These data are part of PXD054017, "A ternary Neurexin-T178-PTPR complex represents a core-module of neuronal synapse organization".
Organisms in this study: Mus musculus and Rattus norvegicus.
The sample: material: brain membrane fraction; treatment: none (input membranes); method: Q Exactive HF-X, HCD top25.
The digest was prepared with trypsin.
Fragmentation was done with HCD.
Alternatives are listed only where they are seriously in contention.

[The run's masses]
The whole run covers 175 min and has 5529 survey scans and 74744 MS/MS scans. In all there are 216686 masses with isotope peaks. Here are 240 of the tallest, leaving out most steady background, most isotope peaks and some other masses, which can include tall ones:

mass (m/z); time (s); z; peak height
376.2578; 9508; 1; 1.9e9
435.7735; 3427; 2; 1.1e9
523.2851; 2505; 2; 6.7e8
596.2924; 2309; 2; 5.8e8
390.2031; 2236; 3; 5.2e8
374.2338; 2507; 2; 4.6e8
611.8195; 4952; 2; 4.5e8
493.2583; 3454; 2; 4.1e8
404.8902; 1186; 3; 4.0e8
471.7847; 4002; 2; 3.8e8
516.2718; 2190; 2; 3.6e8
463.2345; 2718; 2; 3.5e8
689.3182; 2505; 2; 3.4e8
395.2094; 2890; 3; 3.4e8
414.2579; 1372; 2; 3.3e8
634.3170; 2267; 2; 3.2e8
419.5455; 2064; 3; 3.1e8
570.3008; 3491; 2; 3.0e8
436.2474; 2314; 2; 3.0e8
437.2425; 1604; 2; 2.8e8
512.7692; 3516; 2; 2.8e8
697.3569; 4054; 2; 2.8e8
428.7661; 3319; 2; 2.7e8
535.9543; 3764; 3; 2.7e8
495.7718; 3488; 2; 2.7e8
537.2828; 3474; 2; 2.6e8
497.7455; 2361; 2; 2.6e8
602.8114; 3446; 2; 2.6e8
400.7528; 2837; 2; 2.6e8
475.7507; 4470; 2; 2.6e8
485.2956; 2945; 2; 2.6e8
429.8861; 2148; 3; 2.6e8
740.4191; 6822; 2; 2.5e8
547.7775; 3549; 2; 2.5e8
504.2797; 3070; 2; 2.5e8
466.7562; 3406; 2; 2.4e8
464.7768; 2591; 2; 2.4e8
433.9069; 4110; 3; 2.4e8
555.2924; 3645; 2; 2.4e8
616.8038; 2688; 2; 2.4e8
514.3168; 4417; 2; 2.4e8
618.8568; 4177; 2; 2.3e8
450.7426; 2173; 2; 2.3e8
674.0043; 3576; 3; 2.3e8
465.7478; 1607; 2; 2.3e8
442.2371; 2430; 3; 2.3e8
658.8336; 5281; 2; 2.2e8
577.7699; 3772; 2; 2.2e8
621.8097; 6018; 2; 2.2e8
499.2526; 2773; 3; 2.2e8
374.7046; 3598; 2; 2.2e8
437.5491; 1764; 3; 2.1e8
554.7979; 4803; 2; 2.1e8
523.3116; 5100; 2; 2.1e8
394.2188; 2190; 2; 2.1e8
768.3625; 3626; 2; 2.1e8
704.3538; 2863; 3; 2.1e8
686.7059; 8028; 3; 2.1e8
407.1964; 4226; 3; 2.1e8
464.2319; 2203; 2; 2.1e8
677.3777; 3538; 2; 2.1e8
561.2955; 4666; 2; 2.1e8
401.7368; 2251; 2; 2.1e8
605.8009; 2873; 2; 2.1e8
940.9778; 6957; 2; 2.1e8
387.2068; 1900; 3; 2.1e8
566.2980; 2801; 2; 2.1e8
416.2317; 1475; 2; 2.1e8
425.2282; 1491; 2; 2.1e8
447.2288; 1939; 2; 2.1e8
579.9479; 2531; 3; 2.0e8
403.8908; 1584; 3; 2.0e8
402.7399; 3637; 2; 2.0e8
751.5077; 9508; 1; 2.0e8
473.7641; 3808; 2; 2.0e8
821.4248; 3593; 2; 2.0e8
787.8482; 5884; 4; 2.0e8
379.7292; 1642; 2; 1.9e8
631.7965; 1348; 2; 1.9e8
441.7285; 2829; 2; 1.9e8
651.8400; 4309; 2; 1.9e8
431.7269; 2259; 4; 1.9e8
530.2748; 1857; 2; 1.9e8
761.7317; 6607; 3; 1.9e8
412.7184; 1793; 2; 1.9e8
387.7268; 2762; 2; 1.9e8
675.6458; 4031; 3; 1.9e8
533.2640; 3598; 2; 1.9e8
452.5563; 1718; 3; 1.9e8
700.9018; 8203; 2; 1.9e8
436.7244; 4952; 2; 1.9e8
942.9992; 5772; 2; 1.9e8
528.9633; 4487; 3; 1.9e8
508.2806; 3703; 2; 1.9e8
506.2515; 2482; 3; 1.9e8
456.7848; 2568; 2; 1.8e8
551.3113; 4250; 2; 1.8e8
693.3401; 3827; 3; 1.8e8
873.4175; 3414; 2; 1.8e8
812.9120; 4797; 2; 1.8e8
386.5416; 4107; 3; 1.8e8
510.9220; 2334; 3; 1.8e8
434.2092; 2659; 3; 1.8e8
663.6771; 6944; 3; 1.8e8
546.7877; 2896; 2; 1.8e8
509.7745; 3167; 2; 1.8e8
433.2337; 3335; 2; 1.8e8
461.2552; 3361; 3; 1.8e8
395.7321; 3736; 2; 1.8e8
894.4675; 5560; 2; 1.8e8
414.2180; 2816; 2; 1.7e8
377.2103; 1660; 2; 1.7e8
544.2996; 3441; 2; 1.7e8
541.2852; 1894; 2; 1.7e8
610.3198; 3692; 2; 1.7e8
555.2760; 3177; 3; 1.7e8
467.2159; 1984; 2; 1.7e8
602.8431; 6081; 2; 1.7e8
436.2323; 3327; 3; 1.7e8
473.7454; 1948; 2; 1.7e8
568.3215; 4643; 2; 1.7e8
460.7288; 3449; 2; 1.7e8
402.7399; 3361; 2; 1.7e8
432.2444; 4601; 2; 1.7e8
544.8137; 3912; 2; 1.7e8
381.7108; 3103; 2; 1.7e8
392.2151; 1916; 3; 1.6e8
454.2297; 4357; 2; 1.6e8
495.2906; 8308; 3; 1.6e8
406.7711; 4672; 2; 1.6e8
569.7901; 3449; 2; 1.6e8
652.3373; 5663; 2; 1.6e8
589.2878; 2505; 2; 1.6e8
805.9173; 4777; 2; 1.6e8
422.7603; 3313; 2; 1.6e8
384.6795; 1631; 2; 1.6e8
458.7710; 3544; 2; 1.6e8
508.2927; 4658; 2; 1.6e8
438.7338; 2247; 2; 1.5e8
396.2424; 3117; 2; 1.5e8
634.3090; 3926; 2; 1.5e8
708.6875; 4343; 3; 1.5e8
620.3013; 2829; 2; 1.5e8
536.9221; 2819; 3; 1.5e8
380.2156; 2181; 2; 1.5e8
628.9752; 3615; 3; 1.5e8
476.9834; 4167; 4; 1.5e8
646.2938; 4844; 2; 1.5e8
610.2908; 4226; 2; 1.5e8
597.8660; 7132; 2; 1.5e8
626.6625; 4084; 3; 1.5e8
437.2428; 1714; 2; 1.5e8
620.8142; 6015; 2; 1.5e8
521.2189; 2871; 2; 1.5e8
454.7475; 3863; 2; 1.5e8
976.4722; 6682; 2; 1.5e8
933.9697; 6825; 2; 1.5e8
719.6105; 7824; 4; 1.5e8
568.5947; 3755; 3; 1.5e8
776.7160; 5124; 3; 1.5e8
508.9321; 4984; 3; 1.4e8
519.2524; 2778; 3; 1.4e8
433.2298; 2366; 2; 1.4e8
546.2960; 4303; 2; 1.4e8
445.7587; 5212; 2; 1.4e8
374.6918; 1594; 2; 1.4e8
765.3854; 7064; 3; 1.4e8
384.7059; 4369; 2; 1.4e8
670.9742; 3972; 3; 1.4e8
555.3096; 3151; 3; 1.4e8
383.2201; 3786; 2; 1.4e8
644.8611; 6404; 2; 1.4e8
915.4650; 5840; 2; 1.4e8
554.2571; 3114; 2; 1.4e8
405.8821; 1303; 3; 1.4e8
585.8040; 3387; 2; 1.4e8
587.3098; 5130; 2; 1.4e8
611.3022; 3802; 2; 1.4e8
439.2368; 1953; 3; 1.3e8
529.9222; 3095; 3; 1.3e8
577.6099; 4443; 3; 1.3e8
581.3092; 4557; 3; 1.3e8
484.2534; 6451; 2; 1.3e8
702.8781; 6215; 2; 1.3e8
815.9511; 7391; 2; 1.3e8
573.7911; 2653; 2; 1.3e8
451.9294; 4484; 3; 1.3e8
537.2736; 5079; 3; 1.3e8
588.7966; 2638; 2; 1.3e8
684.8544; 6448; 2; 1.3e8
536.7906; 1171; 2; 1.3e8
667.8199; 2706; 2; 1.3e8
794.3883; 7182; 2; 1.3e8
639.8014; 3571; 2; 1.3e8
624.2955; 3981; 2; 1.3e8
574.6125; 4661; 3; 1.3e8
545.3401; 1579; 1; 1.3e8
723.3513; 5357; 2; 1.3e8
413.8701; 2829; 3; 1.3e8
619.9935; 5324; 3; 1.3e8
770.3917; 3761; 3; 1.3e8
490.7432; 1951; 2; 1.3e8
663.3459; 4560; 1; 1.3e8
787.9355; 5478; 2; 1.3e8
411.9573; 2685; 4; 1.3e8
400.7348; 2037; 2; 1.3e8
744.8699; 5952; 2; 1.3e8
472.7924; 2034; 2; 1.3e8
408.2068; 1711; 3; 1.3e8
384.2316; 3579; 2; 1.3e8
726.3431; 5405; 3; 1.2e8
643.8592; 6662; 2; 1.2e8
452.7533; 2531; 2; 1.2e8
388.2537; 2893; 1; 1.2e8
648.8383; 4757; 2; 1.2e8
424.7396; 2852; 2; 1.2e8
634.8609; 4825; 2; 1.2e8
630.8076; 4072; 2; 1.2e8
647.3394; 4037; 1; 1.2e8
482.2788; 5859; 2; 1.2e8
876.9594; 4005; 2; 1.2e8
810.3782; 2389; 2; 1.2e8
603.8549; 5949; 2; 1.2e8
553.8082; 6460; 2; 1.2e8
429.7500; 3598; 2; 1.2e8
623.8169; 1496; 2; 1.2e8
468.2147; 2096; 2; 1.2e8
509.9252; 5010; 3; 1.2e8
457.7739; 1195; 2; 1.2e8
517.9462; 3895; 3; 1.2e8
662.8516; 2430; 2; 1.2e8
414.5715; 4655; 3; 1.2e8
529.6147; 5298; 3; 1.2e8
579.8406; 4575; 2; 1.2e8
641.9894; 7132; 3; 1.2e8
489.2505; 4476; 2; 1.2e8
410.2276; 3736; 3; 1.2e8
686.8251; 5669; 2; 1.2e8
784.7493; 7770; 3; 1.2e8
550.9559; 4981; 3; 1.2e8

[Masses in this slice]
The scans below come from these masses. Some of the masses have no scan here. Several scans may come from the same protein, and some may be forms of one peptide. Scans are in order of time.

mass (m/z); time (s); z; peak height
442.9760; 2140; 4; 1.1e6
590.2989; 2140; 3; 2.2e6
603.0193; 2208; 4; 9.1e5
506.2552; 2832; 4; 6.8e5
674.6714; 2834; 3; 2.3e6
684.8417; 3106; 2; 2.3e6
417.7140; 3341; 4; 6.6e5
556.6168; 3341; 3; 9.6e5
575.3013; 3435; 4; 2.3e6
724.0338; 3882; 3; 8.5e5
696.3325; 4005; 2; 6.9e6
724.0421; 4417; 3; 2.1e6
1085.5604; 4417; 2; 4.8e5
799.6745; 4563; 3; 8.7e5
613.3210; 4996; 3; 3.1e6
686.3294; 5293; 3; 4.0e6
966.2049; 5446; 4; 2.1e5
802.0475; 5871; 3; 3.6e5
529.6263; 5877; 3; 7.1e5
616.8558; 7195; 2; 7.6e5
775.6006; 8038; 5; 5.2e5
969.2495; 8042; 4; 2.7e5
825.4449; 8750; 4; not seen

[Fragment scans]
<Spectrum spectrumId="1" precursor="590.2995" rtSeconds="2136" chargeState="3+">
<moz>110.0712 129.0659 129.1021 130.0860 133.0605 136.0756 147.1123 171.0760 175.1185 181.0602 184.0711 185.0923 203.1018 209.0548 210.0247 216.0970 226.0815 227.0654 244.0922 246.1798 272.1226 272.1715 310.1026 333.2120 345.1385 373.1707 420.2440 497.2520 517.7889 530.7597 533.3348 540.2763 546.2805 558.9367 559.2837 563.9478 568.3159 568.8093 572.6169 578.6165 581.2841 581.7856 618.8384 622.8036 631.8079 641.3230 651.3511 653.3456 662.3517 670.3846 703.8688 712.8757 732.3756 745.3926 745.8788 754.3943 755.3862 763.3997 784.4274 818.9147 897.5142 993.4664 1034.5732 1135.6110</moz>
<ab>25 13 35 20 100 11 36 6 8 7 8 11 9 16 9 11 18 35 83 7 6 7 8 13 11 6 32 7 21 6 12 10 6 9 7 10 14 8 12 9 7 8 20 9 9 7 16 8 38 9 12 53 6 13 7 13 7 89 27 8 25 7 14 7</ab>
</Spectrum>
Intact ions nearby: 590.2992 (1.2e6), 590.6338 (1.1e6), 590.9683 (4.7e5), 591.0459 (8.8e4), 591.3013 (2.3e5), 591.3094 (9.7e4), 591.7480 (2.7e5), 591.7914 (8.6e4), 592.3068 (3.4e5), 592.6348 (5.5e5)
Top hit: DQTTSTTHINHISSVK (prob. 0.99)
Interpreted peaks: immonium H 110.07, y1-H2O+ 129.10, y1-NH3+ 130.09, y1+ 147.11, internal-TT-H2O 185.09, internal-TT 203.10, a2+ 216.10, b2-H2O+ 226.08, b2-NH3+ 227.07, b2+ 244.09, y2+ 246.18, y3+ 333.21, b3+ 345.14, y4+ 420.24, y9++ 517.79, y10++ 568.32, y10++ M+1 568.81, y11++ 618.84, y12++ 662.35, y6+ 670.38, y13-H2O++ 703.87, y13++ 712.88, y14-H2O++ 754.39, y14++ 763.40, y7+ 784.43, y15-NH3++ 818.91, y8+ 897.51, y9+ 1034.57, y10+ 1135.61

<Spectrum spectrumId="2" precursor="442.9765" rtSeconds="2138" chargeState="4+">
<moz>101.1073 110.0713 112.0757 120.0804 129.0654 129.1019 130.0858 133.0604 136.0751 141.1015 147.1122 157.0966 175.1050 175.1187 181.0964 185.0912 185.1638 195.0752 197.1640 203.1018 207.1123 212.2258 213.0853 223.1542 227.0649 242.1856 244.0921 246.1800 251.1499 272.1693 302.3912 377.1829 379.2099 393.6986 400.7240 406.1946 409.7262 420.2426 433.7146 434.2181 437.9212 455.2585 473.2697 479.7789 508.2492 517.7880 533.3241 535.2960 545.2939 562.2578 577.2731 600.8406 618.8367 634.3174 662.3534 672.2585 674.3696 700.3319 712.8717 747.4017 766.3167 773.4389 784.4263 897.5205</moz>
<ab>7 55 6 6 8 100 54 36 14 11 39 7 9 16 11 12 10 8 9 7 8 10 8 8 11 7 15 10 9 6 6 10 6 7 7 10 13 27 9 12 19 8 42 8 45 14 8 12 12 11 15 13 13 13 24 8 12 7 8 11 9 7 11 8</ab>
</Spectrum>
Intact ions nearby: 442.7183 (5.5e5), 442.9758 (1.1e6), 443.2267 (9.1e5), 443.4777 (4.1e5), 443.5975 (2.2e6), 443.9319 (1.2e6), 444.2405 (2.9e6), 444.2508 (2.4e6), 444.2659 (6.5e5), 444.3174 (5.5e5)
The same neutral mass as scan 1, at another charge and at about the same time. Shared peaks include scan 1's y2+, y4+, y7+, y8+, y9++, y11++, y12++ and y13++.
Top hit: DQTTSTTHINHISSVK (prob. 0.99)
Interpreted peaks: immonium K 101.11, immonium H 110.07, y1-H2O+ 129.10, y1-NH3+ 130.09, y1+ 147.11, b2-NH3+ 227.06, b2+ 244.09, y2+ 246.18, y10+++ 379.21, y4+ 420.24, y9++ 517.79, y5+ 533.32, y11++ 618.84, y12++ 662.35, y13++ 712.87, y7+ 784.43, y8+ 897.52

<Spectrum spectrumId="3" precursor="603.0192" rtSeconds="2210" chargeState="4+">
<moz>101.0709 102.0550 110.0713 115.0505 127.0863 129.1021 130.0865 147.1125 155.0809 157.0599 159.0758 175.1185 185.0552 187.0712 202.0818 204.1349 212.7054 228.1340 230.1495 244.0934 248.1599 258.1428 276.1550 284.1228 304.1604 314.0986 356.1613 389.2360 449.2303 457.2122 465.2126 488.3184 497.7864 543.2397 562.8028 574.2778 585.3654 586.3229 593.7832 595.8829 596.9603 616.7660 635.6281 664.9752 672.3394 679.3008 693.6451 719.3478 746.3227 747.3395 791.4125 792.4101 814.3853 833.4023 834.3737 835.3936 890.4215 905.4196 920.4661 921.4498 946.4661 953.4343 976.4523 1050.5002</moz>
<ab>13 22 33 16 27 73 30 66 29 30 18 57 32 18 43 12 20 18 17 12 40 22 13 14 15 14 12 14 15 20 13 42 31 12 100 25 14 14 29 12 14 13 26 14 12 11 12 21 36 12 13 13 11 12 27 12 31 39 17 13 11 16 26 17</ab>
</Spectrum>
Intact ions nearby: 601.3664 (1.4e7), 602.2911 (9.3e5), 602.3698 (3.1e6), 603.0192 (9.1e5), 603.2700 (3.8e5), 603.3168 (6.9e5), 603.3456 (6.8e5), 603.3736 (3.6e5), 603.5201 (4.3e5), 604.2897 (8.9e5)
Top hit: SNESSPNHSLHNEAADDSQLEK (prob. 0.90)
Interpreted peaks: immonium Q 101.07, immonium E 102.06, immonium H 110.07, y1-H2O+ 129.10, y1-NH3+ 130.09, y1+ 147.11, b2-NH3+ 185.06, b2+ 202.08, y2-H2O+ 258.14, y2+ 276.16, b3-NH3+ 314.10, y3+ 389.24, y5-H2O+ 586.32, y17+++ 635.63, y19+++ 693.65, y6+ 719.35, y7+ 834.37, y8+ 905.42, y9+ 976.45

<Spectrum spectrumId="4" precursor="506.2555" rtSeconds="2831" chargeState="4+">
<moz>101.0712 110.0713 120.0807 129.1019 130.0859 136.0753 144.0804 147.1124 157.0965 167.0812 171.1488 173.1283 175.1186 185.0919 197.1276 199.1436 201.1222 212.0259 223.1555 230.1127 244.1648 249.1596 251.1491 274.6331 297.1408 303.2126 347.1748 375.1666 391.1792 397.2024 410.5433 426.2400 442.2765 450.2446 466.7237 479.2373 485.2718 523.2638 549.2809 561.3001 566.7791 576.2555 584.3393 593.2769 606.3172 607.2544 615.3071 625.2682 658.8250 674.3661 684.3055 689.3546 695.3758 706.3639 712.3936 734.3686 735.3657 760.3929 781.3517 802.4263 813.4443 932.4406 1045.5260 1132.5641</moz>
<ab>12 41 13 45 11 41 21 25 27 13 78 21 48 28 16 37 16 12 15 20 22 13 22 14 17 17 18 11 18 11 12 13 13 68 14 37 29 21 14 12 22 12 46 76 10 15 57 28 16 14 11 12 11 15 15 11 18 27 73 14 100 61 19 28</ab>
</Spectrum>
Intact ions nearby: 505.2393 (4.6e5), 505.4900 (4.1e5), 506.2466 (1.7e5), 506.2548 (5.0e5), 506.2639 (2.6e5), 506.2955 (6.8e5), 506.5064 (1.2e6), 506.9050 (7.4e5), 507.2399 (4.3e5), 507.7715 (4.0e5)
Top hit: HINNNLSPSLGDAQEEKR (prob. 0.99)
Interpreted peaks: immonium Q 101.07, immonium H 110.07, y1+ 175.12, a2+ 223.16, b2+ 251.15, b5++ 297.14, y2+ 303.21, b7++ 397.20, y11+++ 410.54, y8++ 466.72, b4+ 479.24, y9++ 523.26, y4+ 561.30, y10++ 566.78, b5-NH3+ 576.26, b5+ 593.28, y11++ 615.31, y12++ 658.83, y5+ 689.35, b6+ 706.36, y6+ 760.39, y8+ 932.44, y9+ 1045.53, y10+ 1132.56

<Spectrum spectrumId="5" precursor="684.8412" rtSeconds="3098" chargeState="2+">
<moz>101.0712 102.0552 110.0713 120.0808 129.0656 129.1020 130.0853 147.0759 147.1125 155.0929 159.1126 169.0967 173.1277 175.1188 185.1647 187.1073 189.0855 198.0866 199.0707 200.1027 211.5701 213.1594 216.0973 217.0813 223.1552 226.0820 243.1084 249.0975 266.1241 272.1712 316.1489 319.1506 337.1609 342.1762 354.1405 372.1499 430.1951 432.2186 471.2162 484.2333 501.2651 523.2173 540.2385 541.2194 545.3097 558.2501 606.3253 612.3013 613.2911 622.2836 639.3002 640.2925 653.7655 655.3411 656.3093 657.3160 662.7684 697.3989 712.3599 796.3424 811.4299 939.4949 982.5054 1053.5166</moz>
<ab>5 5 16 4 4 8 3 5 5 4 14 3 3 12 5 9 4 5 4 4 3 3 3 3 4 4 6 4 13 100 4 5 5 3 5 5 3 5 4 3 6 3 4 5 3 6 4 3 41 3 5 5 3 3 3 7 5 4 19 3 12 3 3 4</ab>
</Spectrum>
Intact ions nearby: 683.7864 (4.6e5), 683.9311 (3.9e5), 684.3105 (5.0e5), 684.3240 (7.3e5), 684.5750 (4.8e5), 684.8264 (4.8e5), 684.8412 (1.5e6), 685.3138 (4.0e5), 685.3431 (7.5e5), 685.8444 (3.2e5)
Top hit: SVENQVVPEDPR (prob. 0.99)
Interpreted peaks: immonium Q 101.07, immonium E 102.06, a2+ 159.11, b2-H2O+ 169.10, y1+ 175.12, b2+ 187.11, internal-NQ 243.11, y2+ 272.17, b3+ 316.15, internal-NQV 342.18, internal-ENQ-H2O 354.14, internal-ENQ 372.15, b4+ 430.20, internal-VENQ 471.22, b5-H2O+ 540.24, b5-NH3+ 541.22, b5+ 558.25, y5+ 613.29, b6-H2O+ 639.30, b6-NH3+ 640.29, b6+ 657.32, y6+ 712.36, y7+ 811.43, y8+ 939.49, y9+ 1053.52

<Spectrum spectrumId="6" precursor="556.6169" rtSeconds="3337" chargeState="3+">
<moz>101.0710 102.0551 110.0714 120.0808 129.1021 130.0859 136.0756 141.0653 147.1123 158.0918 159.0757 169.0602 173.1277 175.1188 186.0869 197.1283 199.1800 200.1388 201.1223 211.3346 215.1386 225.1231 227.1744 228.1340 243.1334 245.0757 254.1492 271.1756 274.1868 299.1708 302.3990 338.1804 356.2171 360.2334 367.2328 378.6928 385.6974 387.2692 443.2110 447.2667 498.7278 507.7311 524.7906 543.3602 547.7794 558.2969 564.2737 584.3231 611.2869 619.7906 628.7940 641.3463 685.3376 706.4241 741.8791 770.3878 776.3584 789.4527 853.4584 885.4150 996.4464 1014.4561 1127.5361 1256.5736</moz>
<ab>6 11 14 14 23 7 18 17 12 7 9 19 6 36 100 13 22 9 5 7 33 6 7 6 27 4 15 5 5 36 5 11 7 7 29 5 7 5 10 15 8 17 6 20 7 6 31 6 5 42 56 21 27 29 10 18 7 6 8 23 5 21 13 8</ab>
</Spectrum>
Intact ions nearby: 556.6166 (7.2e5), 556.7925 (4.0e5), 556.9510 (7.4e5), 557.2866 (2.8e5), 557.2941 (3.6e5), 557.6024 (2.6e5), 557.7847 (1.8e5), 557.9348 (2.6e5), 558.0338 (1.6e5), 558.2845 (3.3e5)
Top hit: ANLIELEDEGHSGKR (prob. 0.99)
Interpreted peaks: immonium E 102.06, immonium H 110.07, a2+ 158.09, b2-NH3+ 169.06, y1+ 175.12, b2+ 186.09, internal-LI-CO 199.18, internal-NL-CO 200.14, internal-IE-CO 215.14, internal-IE-H2O 225.12, internal-LI 227.17, internal-NL 228.13, internal-IE 243.13, internal-ED 245.08, a3+ 271.18, b3+ 299.17, internal-LIE 356.22, y3+ 360.23, y7++ 385.70, y8++ 443.21, y4+ 447.27, y9-H2O++ 498.73, y9++ 507.73, y10++ 564.27, y5+ 584.32, b11++ 611.29, y11-H2O++ 619.79, y11++ 628.79, y6+ 641.35, y12++ 685.34, y13++ 741.88, y7+ 770.39, y8+ 885.42, y9-H2O+ 996.45, y9+ 1014.46, y10+ 1127.54, y11+ 1256.57

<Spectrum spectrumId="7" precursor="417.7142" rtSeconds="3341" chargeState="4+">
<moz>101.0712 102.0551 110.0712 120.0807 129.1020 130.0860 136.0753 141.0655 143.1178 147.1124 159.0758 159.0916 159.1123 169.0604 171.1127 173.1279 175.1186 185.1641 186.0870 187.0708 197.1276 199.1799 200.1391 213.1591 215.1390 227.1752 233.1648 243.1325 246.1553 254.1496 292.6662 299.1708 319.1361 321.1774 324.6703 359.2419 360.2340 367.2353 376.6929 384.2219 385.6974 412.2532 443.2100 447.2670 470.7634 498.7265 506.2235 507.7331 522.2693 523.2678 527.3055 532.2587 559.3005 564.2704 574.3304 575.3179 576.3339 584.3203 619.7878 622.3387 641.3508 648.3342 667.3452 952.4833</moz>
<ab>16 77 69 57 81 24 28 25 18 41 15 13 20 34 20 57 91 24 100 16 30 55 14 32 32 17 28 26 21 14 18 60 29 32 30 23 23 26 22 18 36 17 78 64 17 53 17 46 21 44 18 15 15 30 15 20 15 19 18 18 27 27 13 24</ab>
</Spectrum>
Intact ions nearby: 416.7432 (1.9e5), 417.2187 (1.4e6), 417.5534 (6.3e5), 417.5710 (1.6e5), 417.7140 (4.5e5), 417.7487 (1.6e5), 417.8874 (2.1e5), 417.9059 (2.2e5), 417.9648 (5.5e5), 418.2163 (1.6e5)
Same neutral mass as scan 6, at another charge and at about the same time. Recurring here: that scan's y3+, y4+, y5+, y6+, y7++, y8++, y9++ and y10++.
Top hit: ANLIELEDEGHSGKR (prob. 0.99)
Interpreted peaks: immonium E 102.06, immonium H 110.07, internal-EG-CO 159.08, b2-NH3+ 169.06, y1+ 175.12, b2+ 186.09, internal-EG 187.07, internal-LI-CO 199.18, internal-IE-CO 215.14, internal-LI 227.18, internal-IE 243.13, y5++ 292.67, b3+ 299.17, y6++ 321.18, y3+ 360.23, y7-H2O++ 376.69, y7++ 385.70, b4+ 412.25, y8++ 443.21, y4+ 447.27, y9-H2O++ 498.73, y9++ 507.73, y10++ 564.27, y5+ 584.32, y11-H2O++ 619.79, y6+ 641.35

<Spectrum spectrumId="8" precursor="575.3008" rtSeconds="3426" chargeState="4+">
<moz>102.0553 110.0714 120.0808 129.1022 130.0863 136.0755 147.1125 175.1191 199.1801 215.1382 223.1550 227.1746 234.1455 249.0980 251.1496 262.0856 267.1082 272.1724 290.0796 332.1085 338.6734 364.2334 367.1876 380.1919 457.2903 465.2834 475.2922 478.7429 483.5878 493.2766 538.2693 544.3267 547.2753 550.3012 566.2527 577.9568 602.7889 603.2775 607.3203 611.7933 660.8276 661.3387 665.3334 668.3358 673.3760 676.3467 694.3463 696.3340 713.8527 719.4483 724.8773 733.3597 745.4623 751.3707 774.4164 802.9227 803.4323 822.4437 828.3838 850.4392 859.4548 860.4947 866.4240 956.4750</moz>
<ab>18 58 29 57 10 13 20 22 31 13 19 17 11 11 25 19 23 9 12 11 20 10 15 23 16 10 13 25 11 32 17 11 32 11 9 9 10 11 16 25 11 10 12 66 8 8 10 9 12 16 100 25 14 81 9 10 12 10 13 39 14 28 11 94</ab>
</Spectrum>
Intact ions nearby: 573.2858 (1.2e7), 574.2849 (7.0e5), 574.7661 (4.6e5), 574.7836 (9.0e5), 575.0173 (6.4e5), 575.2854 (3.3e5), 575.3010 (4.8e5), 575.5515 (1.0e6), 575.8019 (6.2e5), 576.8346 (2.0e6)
Top hit: HILEGGSGVIIEHPGEESPGRK (prob. 0.99)
Interpreted peaks: immonium E 102.06, immonium H 110.07, y1-H2O+ 129.10, y1-NH3+ 130.09, y1+ 147.11, internal-IL-CO 199.18, a2+ 223.16, internal-IL 227.17, internal-EH-H2O 249.10, b2+ 251.15, internal-EH 267.11, b7-H2O++ 338.67, b3+ 364.23, b8-H2O++ 367.19, internal-IEH 380.19, y4+ 457.29, a4+ 465.28, y9++ 478.74, y13+++ 483.59, b4+ 493.28, y10-H2O++ 538.27, y5+ 544.33, y10++ 547.28, b5+ 550.30, y11-H2O++ 602.79, y11-NH3++ 603.28, b6+ 607.32, y11++ 611.79, y12++ 668.34, b7-H2O+ 676.35, b7+ 694.35, y13++ 724.88, b8-H2O+ 733.36, b8+ 751.37, y14++ 774.42, y15++ 802.92, y15++ M+1 803.43, a9+ 822.44, b9+ 850.44, y17-NH3++ 866.42, y9+ 956.48

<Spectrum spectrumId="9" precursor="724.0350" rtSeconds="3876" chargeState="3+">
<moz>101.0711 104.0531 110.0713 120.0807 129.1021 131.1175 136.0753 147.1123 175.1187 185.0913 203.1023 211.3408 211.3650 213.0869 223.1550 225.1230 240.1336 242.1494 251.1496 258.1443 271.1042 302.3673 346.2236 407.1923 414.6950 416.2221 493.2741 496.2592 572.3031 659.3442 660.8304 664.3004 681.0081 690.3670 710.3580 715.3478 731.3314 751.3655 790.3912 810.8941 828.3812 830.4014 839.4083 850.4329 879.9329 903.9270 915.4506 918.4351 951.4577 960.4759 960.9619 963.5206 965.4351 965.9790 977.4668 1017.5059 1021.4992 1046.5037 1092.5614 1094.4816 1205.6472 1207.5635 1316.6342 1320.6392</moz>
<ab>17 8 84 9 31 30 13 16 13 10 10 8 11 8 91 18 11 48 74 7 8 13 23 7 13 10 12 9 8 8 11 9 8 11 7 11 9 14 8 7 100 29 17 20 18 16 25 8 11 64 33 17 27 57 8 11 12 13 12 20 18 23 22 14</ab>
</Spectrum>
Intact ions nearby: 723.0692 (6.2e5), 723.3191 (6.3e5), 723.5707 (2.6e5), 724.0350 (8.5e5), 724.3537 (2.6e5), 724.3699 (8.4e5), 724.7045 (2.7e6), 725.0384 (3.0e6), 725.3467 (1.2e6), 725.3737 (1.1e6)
Compared with scan 8, the neutral mass is about 128.09 Da lighter. Recurring here: that scan's b2+, b4+, b8+ and b9+. Shifted by that mass, divided by the ion's charge: that scan's y9+ to 828.38 (y8+ here), y9++ to 414.70 (y8++ here), y13++ to 660.83 (y12++ here), y14++ to 710.36 (y13++ here).
Top hit: HILEGGSGVIIEHPGEESPGR (prob. 0.99)
Interpreted peaks: immonium H 110.07, y1+ 175.12, internal-SP 185.09, a2+ 223.16, b2+ 251.15, b3-H2O+ 346.22, y8++ 414.70, y4+ 416.22, b4+ 493.27, y12++ 660.83, y13++ 710.36, y7+ 731.33, b8+ 751.37, y16++ 810.89, y8+ 828.38, y17-H2O++ 830.40, y17++ 839.41, b9+ 850.43, y18++ 903.93, y19-H2O++ 951.46, y19++ 960.48, b19-H2O++ 960.96, b10+ 963.52, y9+ 965.44, y10+ 1094.48, b12+ 1205.65, y11+ 1207.56, y12+ 1320.64
Probably co-isolated: LQTAVSQQPNKDVVEQMEK (3+), giving y1+ 147.11, b2+ 242.15, y3+ 407.19, y5+ 664.30, y8+ 977.47, y11+ 1316.63

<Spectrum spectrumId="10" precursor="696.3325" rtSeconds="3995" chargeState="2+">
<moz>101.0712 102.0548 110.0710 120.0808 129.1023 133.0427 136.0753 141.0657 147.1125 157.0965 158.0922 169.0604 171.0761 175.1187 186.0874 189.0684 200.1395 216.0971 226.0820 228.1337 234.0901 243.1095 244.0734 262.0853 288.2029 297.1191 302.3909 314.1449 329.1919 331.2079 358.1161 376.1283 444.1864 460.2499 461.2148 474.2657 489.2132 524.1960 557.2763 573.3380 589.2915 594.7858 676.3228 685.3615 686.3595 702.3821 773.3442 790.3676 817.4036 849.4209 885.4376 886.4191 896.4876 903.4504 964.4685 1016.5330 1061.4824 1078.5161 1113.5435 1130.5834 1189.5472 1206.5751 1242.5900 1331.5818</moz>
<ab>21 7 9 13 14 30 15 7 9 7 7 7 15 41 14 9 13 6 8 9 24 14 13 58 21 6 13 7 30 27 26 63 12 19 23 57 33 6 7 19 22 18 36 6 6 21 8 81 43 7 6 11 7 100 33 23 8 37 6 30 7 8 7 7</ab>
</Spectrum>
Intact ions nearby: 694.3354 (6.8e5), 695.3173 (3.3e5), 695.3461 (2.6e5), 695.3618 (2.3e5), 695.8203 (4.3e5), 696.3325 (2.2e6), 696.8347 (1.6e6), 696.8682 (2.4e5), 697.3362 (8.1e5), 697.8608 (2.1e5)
Top hit: ANQNFDEIEGVR (prob. 0.99)
Interpreted peaks: immonium Q 101.07, immonium E 102.05, immonium F 120.08, a2+ 158.09, b2-NH3+ 169.06, y1+ 175.12, b2+ 186.09, b3-NH3+ 297.12, b3+ 314.14, y3+ 331.21, y4+ 460.25, y5+ 573.34, y10-H2O++ 594.79, y6-NH3+ 685.36, y6+ 702.38, y7+ 817.40, y8+ 964.47, y9+ 1078.52, y10-NH3+ 1189.55, y10+ 1206.58

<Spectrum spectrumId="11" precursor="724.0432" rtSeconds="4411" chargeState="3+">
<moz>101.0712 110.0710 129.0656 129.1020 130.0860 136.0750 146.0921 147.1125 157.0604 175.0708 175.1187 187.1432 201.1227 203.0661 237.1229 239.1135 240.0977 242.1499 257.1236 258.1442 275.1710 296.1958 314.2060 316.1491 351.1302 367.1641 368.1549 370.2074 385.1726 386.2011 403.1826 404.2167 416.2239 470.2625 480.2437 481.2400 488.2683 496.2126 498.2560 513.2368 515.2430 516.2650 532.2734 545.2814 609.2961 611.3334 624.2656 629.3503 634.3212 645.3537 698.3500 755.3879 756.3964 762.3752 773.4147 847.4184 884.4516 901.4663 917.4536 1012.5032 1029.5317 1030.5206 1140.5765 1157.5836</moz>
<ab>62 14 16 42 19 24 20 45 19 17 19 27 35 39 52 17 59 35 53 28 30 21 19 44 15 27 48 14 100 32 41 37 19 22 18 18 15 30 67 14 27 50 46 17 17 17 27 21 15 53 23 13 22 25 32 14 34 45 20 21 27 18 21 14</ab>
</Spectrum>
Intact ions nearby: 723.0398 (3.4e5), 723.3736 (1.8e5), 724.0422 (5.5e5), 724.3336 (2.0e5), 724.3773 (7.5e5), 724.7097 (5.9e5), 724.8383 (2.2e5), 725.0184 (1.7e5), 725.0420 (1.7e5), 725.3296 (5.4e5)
Top hit: SDLSLIQQQQQQQLQEQK (prob. 0.99)
Interpreted peaks: immonium Q 101.07, y1-H2O+ 129.10, y1-NH3+ 130.09, y1+ 147.11, a2+ 175.07, internal-LS 201.12, b2+ 203.07, internal-IQ 242.15, internal-QQ 257.12, y2-NH3+ 258.14, y2+ 275.17, internal-LSL-H2O 296.20, internal-LSL 314.21, b3+ 316.15, internal-IQQ 370.21, b4-H2O+ 385.17, y3-H2O+ 386.20, b4+ 403.18, y3+ 404.22, a5+ 488.27, b5-H2O+ 498.26, internal-QQQQ 513.24, y4-NH3+ 515.24, b5+ 516.27, y4+ 532.27, b6-H2O+ 611.33, b6+ 629.35, y10-H2O++ 634.32, y5+ 645.35, y11-H2O++ 698.35, y6-NH3+ 756.40, y12-H2O++ 762.38, y6+ 773.41, y7+ 901.47, y8-NH3+ 1012.50, y8+ 1029.53, y8+ M+1 1030.52, y9-NH3+ 1140.58, y9+ 1157.58

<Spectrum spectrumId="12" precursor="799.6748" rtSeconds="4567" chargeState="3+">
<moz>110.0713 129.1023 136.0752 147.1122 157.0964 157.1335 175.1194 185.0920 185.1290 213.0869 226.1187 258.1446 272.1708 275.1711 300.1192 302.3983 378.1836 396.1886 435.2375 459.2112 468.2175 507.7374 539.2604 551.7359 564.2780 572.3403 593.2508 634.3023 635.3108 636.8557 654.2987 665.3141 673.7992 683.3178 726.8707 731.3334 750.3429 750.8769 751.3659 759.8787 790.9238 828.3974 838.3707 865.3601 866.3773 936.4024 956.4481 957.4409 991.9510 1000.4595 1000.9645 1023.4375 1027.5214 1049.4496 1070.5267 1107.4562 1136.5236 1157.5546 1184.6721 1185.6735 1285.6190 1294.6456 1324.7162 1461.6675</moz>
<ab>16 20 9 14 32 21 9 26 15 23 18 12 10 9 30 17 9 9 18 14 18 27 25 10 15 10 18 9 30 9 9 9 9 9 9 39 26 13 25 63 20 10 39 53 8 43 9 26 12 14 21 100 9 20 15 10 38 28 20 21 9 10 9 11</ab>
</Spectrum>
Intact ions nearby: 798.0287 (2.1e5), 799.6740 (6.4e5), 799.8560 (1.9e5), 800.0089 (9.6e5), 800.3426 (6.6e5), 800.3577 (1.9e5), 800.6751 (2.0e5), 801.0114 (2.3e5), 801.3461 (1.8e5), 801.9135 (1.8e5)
Top hit: SPDPERSS(ph)PPMLSADDAEYPR (prob. 0.75); or SPDPERS(ph)SPPMLSADDAEYPR (prob. 0.20)
The peaks do not settle the modification site.
Interpreted peaks (top candidate): immonium Y 136.08, a2+ 157.10, y1+ 175.12, b2+ 185.09, internal-PD 213.09, y2+ 272.17, b3+ 300.12, y3+ 435.24, b9-H3PO4++ 468.22, y4+ 564.28, y5+ 635.31, y12-H2O++ 673.80, y6+ 750.34, b8-H3PO4+ 838.37, y7+ 865.36, y7+ M+1 866.38, y8+ 936.40, y18-H3PO4++ 1000.46, y18-H3PO4++ M+1 1000.96, y9+ 1023.44, y18++ 1049.45, y10+ 1136.52, y13+ 1461.67

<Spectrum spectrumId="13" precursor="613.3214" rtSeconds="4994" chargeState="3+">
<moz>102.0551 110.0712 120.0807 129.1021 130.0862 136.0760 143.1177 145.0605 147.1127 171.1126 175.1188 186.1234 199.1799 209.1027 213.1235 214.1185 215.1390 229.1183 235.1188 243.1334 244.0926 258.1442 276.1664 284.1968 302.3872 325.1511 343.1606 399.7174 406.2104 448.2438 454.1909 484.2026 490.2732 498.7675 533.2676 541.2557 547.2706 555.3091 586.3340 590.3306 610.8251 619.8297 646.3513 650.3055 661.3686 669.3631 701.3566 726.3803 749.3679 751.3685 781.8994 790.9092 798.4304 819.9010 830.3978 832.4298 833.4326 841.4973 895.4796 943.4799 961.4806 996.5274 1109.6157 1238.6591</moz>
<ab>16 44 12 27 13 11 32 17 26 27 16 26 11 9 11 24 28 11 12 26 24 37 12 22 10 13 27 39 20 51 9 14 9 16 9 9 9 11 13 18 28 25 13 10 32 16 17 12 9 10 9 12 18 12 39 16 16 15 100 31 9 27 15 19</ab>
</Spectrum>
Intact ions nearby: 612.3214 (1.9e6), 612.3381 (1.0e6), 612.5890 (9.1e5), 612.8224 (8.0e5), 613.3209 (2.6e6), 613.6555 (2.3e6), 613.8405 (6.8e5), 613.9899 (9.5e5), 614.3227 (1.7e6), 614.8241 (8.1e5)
Top hit: SGLENVELTPHAAIC(cam)VK (prob. 0.99)
Interpreted peaks: immonium E 102.06, immonium H 110.07, y1-H2O+ 129.10, y1-NH3+ 130.09, internal-GL-CO 143.12, b2+ 145.06, y1+ 147.11, internal-GL 171.11, internal-NV-CO 186.12, internal-HA 209.10, internal-NV 214.12, internal-LT 215.14, internal-VE 229.12, internal-PH 235.12, internal-LE 243.13, internal-EN 244.09, b3+ 258.14, internal-ENV-H2O 325.15, internal-ENV 343.16, y7++ 399.72, y3+ 406.21, y8++ 448.24, b5-NH3+ 484.20, internal-PHAAI 490.27, y9++ 498.77, y10++ 555.31, y5+ 590.33, y11-H2O++ 610.83, y11++ 619.83, internal-PHAAIC(cam) 650.31, y6+ 661.37, y12++ 669.36, y13++ 726.38, y14-H2O++ 781.90, y14++ 790.91, y7+ 798.43, y8+ 895.48, b9+ 943.48, y9+ 996.53, y10+ 1109.62, y11+ 1238.66

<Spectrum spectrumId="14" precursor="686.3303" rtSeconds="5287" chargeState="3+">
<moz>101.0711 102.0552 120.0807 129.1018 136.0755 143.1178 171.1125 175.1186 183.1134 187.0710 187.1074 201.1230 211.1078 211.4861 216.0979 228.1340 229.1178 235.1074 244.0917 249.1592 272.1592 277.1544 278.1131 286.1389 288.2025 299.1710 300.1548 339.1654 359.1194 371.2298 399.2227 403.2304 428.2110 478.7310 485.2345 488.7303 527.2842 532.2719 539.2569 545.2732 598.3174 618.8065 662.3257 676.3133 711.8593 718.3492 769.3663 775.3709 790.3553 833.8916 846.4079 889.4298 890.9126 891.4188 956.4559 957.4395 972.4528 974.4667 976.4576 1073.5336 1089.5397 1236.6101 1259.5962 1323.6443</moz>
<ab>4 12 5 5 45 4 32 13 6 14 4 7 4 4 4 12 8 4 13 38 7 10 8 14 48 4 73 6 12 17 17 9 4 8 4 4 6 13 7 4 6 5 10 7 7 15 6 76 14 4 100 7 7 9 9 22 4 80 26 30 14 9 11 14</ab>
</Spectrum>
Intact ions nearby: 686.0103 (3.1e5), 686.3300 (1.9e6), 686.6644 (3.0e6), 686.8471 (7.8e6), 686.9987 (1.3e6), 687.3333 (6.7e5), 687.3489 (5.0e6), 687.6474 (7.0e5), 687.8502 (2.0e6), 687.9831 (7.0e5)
Top hit: IYNEDVSFLSVNHNYSR (prob. 0.99)
Interpreted peaks: immonium E 102.06, immonium F 120.08, immonium Y 136.08, y1+ 175.12, a2+ 249.16, b2+ 277.15, internal-NED 359.12, y8++ 488.73, y4+ 539.26, y9++ 545.27, y10++ 618.81, y11++ 662.33, y5+ 676.31, y12++ 711.86, y13++ 769.37, y6+ 790.36, y14++ 833.89, y7+ 889.43, y15++ 890.91, y15++ M+1 891.42, y16++ 972.45, y8+ 976.46, y9+ 1089.54, y10+ 1236.61, y11+ 1323.64
Probably co-isolated: LGEVQAGWEDLR (2+), giving b2+ 171.11, y2+ 288.20, b3+ 300.15, b4+ 399.22, y3+ 403.23, b5+ 527.28, y4+ 532.27, b6+ 598.32, y5+ 718.35, y6+ 775.37, y7+ 846.41, y8+ 974.47, y9+ 1073.53, y11+ 1259.60

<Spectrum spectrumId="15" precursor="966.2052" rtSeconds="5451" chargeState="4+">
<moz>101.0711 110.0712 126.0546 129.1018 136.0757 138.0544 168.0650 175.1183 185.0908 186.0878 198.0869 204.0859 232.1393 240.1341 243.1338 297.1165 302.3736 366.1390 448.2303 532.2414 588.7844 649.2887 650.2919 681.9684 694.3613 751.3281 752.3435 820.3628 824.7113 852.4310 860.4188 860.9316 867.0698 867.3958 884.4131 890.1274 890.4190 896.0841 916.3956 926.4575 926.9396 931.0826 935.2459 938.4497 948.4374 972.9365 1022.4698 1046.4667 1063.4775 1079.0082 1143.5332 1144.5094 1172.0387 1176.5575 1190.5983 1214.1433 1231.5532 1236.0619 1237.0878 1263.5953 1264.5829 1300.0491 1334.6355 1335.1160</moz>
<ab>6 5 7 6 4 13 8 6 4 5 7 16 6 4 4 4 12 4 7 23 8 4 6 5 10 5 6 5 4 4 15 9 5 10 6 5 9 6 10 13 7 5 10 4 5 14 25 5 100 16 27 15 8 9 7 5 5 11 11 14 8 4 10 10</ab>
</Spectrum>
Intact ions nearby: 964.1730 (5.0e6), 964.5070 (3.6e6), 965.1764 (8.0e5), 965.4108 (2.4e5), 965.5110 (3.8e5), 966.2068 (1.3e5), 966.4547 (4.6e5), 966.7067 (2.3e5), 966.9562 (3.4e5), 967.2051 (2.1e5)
Top hit: MPMHSHVQAPDAREEDIVLEGQQSLPSQTSDWSR (prob. 0.99)
Interpreted peaks: immonium Q 101.07, immonium H 110.07, y1+ 175.12, internal-PS 185.09, internal-GQ 186.09, internal-LE 243.13, y3+ 448.23, y9++ 532.24, y10++ 588.78, y5+ 650.29, y6+ 751.33, b7+ 820.36, b23+++ 867.07, b23+++ M+1 867.40, b24+++ 896.08, b16++ 916.40, b17++ 972.94, b18++ 1022.47, y9-NH3+ 1046.47, y9+ 1063.48, b19++ 1079.01, b20++ 1143.53, b21++ 1172.04, y10+ 1176.56, b11+ 1231.55, b22++ 1236.06, y11+ 1263.60, y11+ M+1 1264.58, b24-H2O++ 1334.64, b24-NH3++ 1335.12

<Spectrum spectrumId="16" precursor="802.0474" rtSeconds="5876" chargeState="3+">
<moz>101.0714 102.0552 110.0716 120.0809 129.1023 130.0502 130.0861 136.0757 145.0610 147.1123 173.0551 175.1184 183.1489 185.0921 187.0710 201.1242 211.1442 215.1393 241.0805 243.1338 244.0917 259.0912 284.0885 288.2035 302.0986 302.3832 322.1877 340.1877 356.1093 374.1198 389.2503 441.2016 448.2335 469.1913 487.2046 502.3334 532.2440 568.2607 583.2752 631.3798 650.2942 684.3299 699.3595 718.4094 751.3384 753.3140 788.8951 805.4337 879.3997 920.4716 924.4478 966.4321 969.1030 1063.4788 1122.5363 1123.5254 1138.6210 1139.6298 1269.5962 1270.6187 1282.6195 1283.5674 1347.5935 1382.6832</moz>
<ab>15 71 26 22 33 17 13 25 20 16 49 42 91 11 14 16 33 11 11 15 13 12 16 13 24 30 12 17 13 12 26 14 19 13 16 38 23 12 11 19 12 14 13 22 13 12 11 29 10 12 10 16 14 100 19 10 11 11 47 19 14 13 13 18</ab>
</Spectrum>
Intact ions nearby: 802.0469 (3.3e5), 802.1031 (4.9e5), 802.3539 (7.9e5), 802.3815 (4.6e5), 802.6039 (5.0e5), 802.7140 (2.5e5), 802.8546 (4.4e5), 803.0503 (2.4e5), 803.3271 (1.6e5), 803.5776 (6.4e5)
Compared with scan 15, the neutral mass is about 1457.67 Da lighter. Recurring here: scan 15's y1+, y3+, y5+, y6+, y9+ and y9++.
Top hit: EEDIVLEGQQSLPSQTSDWSR (prob. 0.99)
Interpreted peaks: immonium Q 101.07, a1+ 102.06, y1+ 175.12, b2-H2O+ 241.08, b2+ 259.09, b3-H2O+ 356.11, b3+ 374.12, y3+ 448.23, b4-H2O+ 469.19, b4+ 487.20, y9++ 532.24, b5-H2O+ 568.26, y5+ 650.29, b6+ 699.36, y6+ 751.34, y7+ 879.40, y8+ 966.43, y9+ 1063.48, b10-H2O+ 1123.53

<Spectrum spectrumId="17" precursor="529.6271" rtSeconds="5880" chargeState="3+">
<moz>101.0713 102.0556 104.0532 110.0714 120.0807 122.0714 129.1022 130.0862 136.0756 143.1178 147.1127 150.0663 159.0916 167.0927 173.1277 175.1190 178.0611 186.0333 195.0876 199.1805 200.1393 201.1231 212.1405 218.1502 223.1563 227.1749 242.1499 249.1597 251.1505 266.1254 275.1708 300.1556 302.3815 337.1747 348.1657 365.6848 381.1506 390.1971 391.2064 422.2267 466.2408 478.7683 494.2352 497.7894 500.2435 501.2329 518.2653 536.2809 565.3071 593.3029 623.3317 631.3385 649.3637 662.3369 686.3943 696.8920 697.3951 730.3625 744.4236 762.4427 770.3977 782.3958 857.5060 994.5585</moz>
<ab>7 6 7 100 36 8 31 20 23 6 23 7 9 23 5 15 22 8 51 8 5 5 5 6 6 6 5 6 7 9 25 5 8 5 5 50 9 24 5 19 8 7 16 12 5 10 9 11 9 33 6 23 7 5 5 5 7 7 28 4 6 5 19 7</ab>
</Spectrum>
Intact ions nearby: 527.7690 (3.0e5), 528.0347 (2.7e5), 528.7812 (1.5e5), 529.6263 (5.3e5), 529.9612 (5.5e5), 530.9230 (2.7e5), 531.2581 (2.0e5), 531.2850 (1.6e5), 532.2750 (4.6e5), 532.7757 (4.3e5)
Top hit: GHADIVHLLLQN(deam)GAK (prob. 0.99)
Interpreted peaks: immonium Q 101.07, immonium H 110.07, y1-H2O+ 129.10, y1-NH3+ 130.09, y1+ 147.11, a2+ 167.09, b2+ 195.09, internal-LL-CO 199.18, y2-H2O+ 200.14, y2-NH3+ 201.12, y2+ 218.15, internal-HL-CO 223.16, internal-LL 227.17, internal-LQ 242.15, internal-HL 251.15, b3+ 266.13, y3+ 275.17, internal-ADI 300.16, b7++ 365.68, b4+ 381.15, y4+ 390.20, y4+ M+1 391.21, b8++ 422.23, a5+ 466.24, b9++ 478.77, b5+ 494.24, y9++ 497.79, y5-NH3+ 501.23, a6+ 565.31, b6+ 593.30, y6+ 631.34, y13++ 696.89, y13++ M+1 697.40, b7+ 730.36, y7+ 744.42, y8+ 857.51, y9+ 994.56

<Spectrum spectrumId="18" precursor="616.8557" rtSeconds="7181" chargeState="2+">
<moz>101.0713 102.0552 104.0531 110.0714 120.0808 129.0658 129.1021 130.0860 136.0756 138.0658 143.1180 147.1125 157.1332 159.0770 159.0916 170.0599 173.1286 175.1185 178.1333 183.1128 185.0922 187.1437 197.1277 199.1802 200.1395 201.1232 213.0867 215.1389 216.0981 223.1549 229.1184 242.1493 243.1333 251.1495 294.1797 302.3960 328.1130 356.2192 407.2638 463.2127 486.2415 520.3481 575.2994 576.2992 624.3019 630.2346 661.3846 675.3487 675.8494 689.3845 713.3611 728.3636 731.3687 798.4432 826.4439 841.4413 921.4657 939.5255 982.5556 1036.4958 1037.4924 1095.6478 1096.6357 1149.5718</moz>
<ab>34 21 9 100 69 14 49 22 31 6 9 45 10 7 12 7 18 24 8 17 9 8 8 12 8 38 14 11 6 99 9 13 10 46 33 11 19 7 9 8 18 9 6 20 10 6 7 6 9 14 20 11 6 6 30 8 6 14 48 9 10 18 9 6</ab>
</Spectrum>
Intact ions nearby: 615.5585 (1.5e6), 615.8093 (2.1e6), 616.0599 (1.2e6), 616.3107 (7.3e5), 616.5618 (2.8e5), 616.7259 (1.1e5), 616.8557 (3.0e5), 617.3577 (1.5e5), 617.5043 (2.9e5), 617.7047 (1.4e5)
Top hit: HIGYLELLFK (prob. 0.99)
Interpreted peaks: immonium E 102.06, immonium H 110.07, immonium F 120.08, y1-H2O+ 129.10, y1-NH3+ 130.09, immonium Y 136.08, y1+ 147.11, internal-LE-CO 215.14, a2+ 223.15, internal-LE 243.13, b2+ 251.15, y2+ 294.18, internal-LEL 356.22, y3+ 407.26, internal-GYLE 463.21, y4+ 520.35, b6+ 713.36, a7+ 798.44, b7+ 826.44, b8+ 939.53, y8+ 982.56, y9+ 1095.65, y9+ M+1 1096.64

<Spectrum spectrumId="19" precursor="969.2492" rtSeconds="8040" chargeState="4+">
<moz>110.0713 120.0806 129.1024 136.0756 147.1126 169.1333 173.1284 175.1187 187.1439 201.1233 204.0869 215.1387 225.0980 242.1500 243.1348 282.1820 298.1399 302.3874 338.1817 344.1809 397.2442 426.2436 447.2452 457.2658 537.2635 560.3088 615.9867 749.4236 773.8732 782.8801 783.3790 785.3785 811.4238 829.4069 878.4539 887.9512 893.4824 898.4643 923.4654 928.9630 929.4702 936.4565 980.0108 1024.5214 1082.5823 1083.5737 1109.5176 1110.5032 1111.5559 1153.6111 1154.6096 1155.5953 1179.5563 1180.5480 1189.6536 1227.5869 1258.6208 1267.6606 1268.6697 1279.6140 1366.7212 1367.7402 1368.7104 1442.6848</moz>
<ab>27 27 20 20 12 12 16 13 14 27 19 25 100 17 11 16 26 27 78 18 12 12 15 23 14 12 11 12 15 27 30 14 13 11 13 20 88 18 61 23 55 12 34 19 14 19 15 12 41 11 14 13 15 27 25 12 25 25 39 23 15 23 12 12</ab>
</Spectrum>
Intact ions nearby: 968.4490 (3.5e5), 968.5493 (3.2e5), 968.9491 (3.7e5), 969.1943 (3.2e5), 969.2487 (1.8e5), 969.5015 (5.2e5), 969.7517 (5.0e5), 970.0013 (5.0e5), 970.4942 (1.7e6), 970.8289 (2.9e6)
Top hit: SHIPEQLMHIYSQPIAILQTSDLFSMPEQLHAAK (prob. 0.90)
Interpreted peaks: immonium H 110.07, immonium F 120.08, y1-H2O+ 129.10, immonium Y 136.08, y1+ 147.11, y2-NH3+ 201.12, b2+ 225.10, internal-QL 242.15, internal-PIA 282.18, b3+ 338.18, y4+ 426.24, y8++ 447.25, b9++ 537.26, b16+++ 615.99, b13-H2O++ 773.87, b13++ 782.88, b13++ M+1 783.38, b15++ 887.95, y8+ 893.48, b16++ 923.47, b8+ 936.46, b17++ 980.01, y9+ 1024.52, y10+ 1111.56, y11+ 1258.62

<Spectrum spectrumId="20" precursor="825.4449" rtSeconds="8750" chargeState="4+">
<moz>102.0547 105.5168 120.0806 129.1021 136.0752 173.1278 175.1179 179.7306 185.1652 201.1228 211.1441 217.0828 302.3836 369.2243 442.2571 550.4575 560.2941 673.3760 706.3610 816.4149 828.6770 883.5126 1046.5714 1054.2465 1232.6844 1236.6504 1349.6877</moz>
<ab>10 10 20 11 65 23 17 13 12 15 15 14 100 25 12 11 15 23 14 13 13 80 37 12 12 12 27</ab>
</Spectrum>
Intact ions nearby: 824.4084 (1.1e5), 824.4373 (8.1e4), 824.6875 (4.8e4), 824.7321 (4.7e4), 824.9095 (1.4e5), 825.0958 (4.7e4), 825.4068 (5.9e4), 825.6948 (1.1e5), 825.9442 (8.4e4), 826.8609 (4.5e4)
Top hit: TDVVELLLSHGANPSVTGLYSVYPIIWAAGR (prob. 0.90)
Interpreted peaks: immonium E 102.05, immonium Y 136.08, internal-LS-CO 173.13, y1+ 175.12, internal-LS 201.12, internal-PI 211.14, b2+ 217.08, y8++ 442.26, y5+ 560.29, y6+ 673.38, b8+ 883.51, y9+ 1046.57, y11+ 1232.68, b13+ 1349.69

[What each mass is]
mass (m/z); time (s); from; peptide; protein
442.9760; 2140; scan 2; DQTTSTTHINHISSVK; Fam171b
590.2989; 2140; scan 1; DQTTSTTHINHISSVK; Fam171b
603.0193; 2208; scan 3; SNESSPNHSLHNEAADDSQLEK; Kidins220
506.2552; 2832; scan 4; HINNNLSPSLGDAQEEKR; Fam171b
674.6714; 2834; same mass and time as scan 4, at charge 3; HINNNLSPSLGDAQEEKR; Fam171b
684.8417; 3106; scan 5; SVENQVVPEDPR; Kidins220
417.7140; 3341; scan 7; ANLIELEDEGHSGKR; Kidins220
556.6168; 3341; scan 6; ANLIELEDEGHSGKR; Kidins220
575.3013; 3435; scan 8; HILEGGSGVIIEHPGEESPGRK; Fam171b
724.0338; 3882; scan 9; HILEGGSGVIIEHPGEESPGR; Fam171b
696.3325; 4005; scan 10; ANQNFDEIEGVR; Kidins220
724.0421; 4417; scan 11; SDLSLIQQQQQQQLQEQK; a variant or close relative of Fam171b
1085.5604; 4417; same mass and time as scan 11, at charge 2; SDLSLIQQQQQQQLQEQK; a variant or close relative of Fam171b
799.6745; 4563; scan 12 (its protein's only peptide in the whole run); SPDPERSS(ph)PPMLSADDAEYPR (site uncertain); Srcin1 (rests on one peptide)
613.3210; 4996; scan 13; SGLENVELTPHAAIC(cam)VK; Fam171b
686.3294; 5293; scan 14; IYNEDVSFLSVNHNYSR; Fam171b
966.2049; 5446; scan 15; MPMHSHVQAPDAREEDIVLEGQQSLPSQTSDWSR; Fam171b
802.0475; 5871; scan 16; EEDIVLEGQQSLPSQTSDWSR; Fam171b
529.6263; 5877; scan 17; GHADIVHLLLQN(deam)GAK; Kidins220
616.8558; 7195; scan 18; HIGYLELLFK; Kidins220
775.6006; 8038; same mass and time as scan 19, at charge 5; SHIPEQLMHIYSQPIAILQTSDLFSMPEQLHAAK; Fam171b
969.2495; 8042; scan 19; SHIPEQLMHIYSQPIAILQTSDLFSMPEQLHAAK; Fam171b
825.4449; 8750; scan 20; TDVVELLLSHGANPSVTGLYSVYPIIWAAGR; Kidins220

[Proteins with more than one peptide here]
- Scans 1, 2, 4, 8, 9, 11, 13, 14, 15, 16 and 19: 10 peptides of Protein FAM171B (Fam171b, Q14CH0) or of its close relatives.
- Scans 3, 5, 6, 7, 10, 17, 18 and 20: 7 peptides of Kinase D-interacting substrate of 220 kDa (Kidins220, E9Q9B7). These scans cover residues 117-162, 567-576, 1301-1312, 1613-1649 and 1718-1729 of its 1793 residues.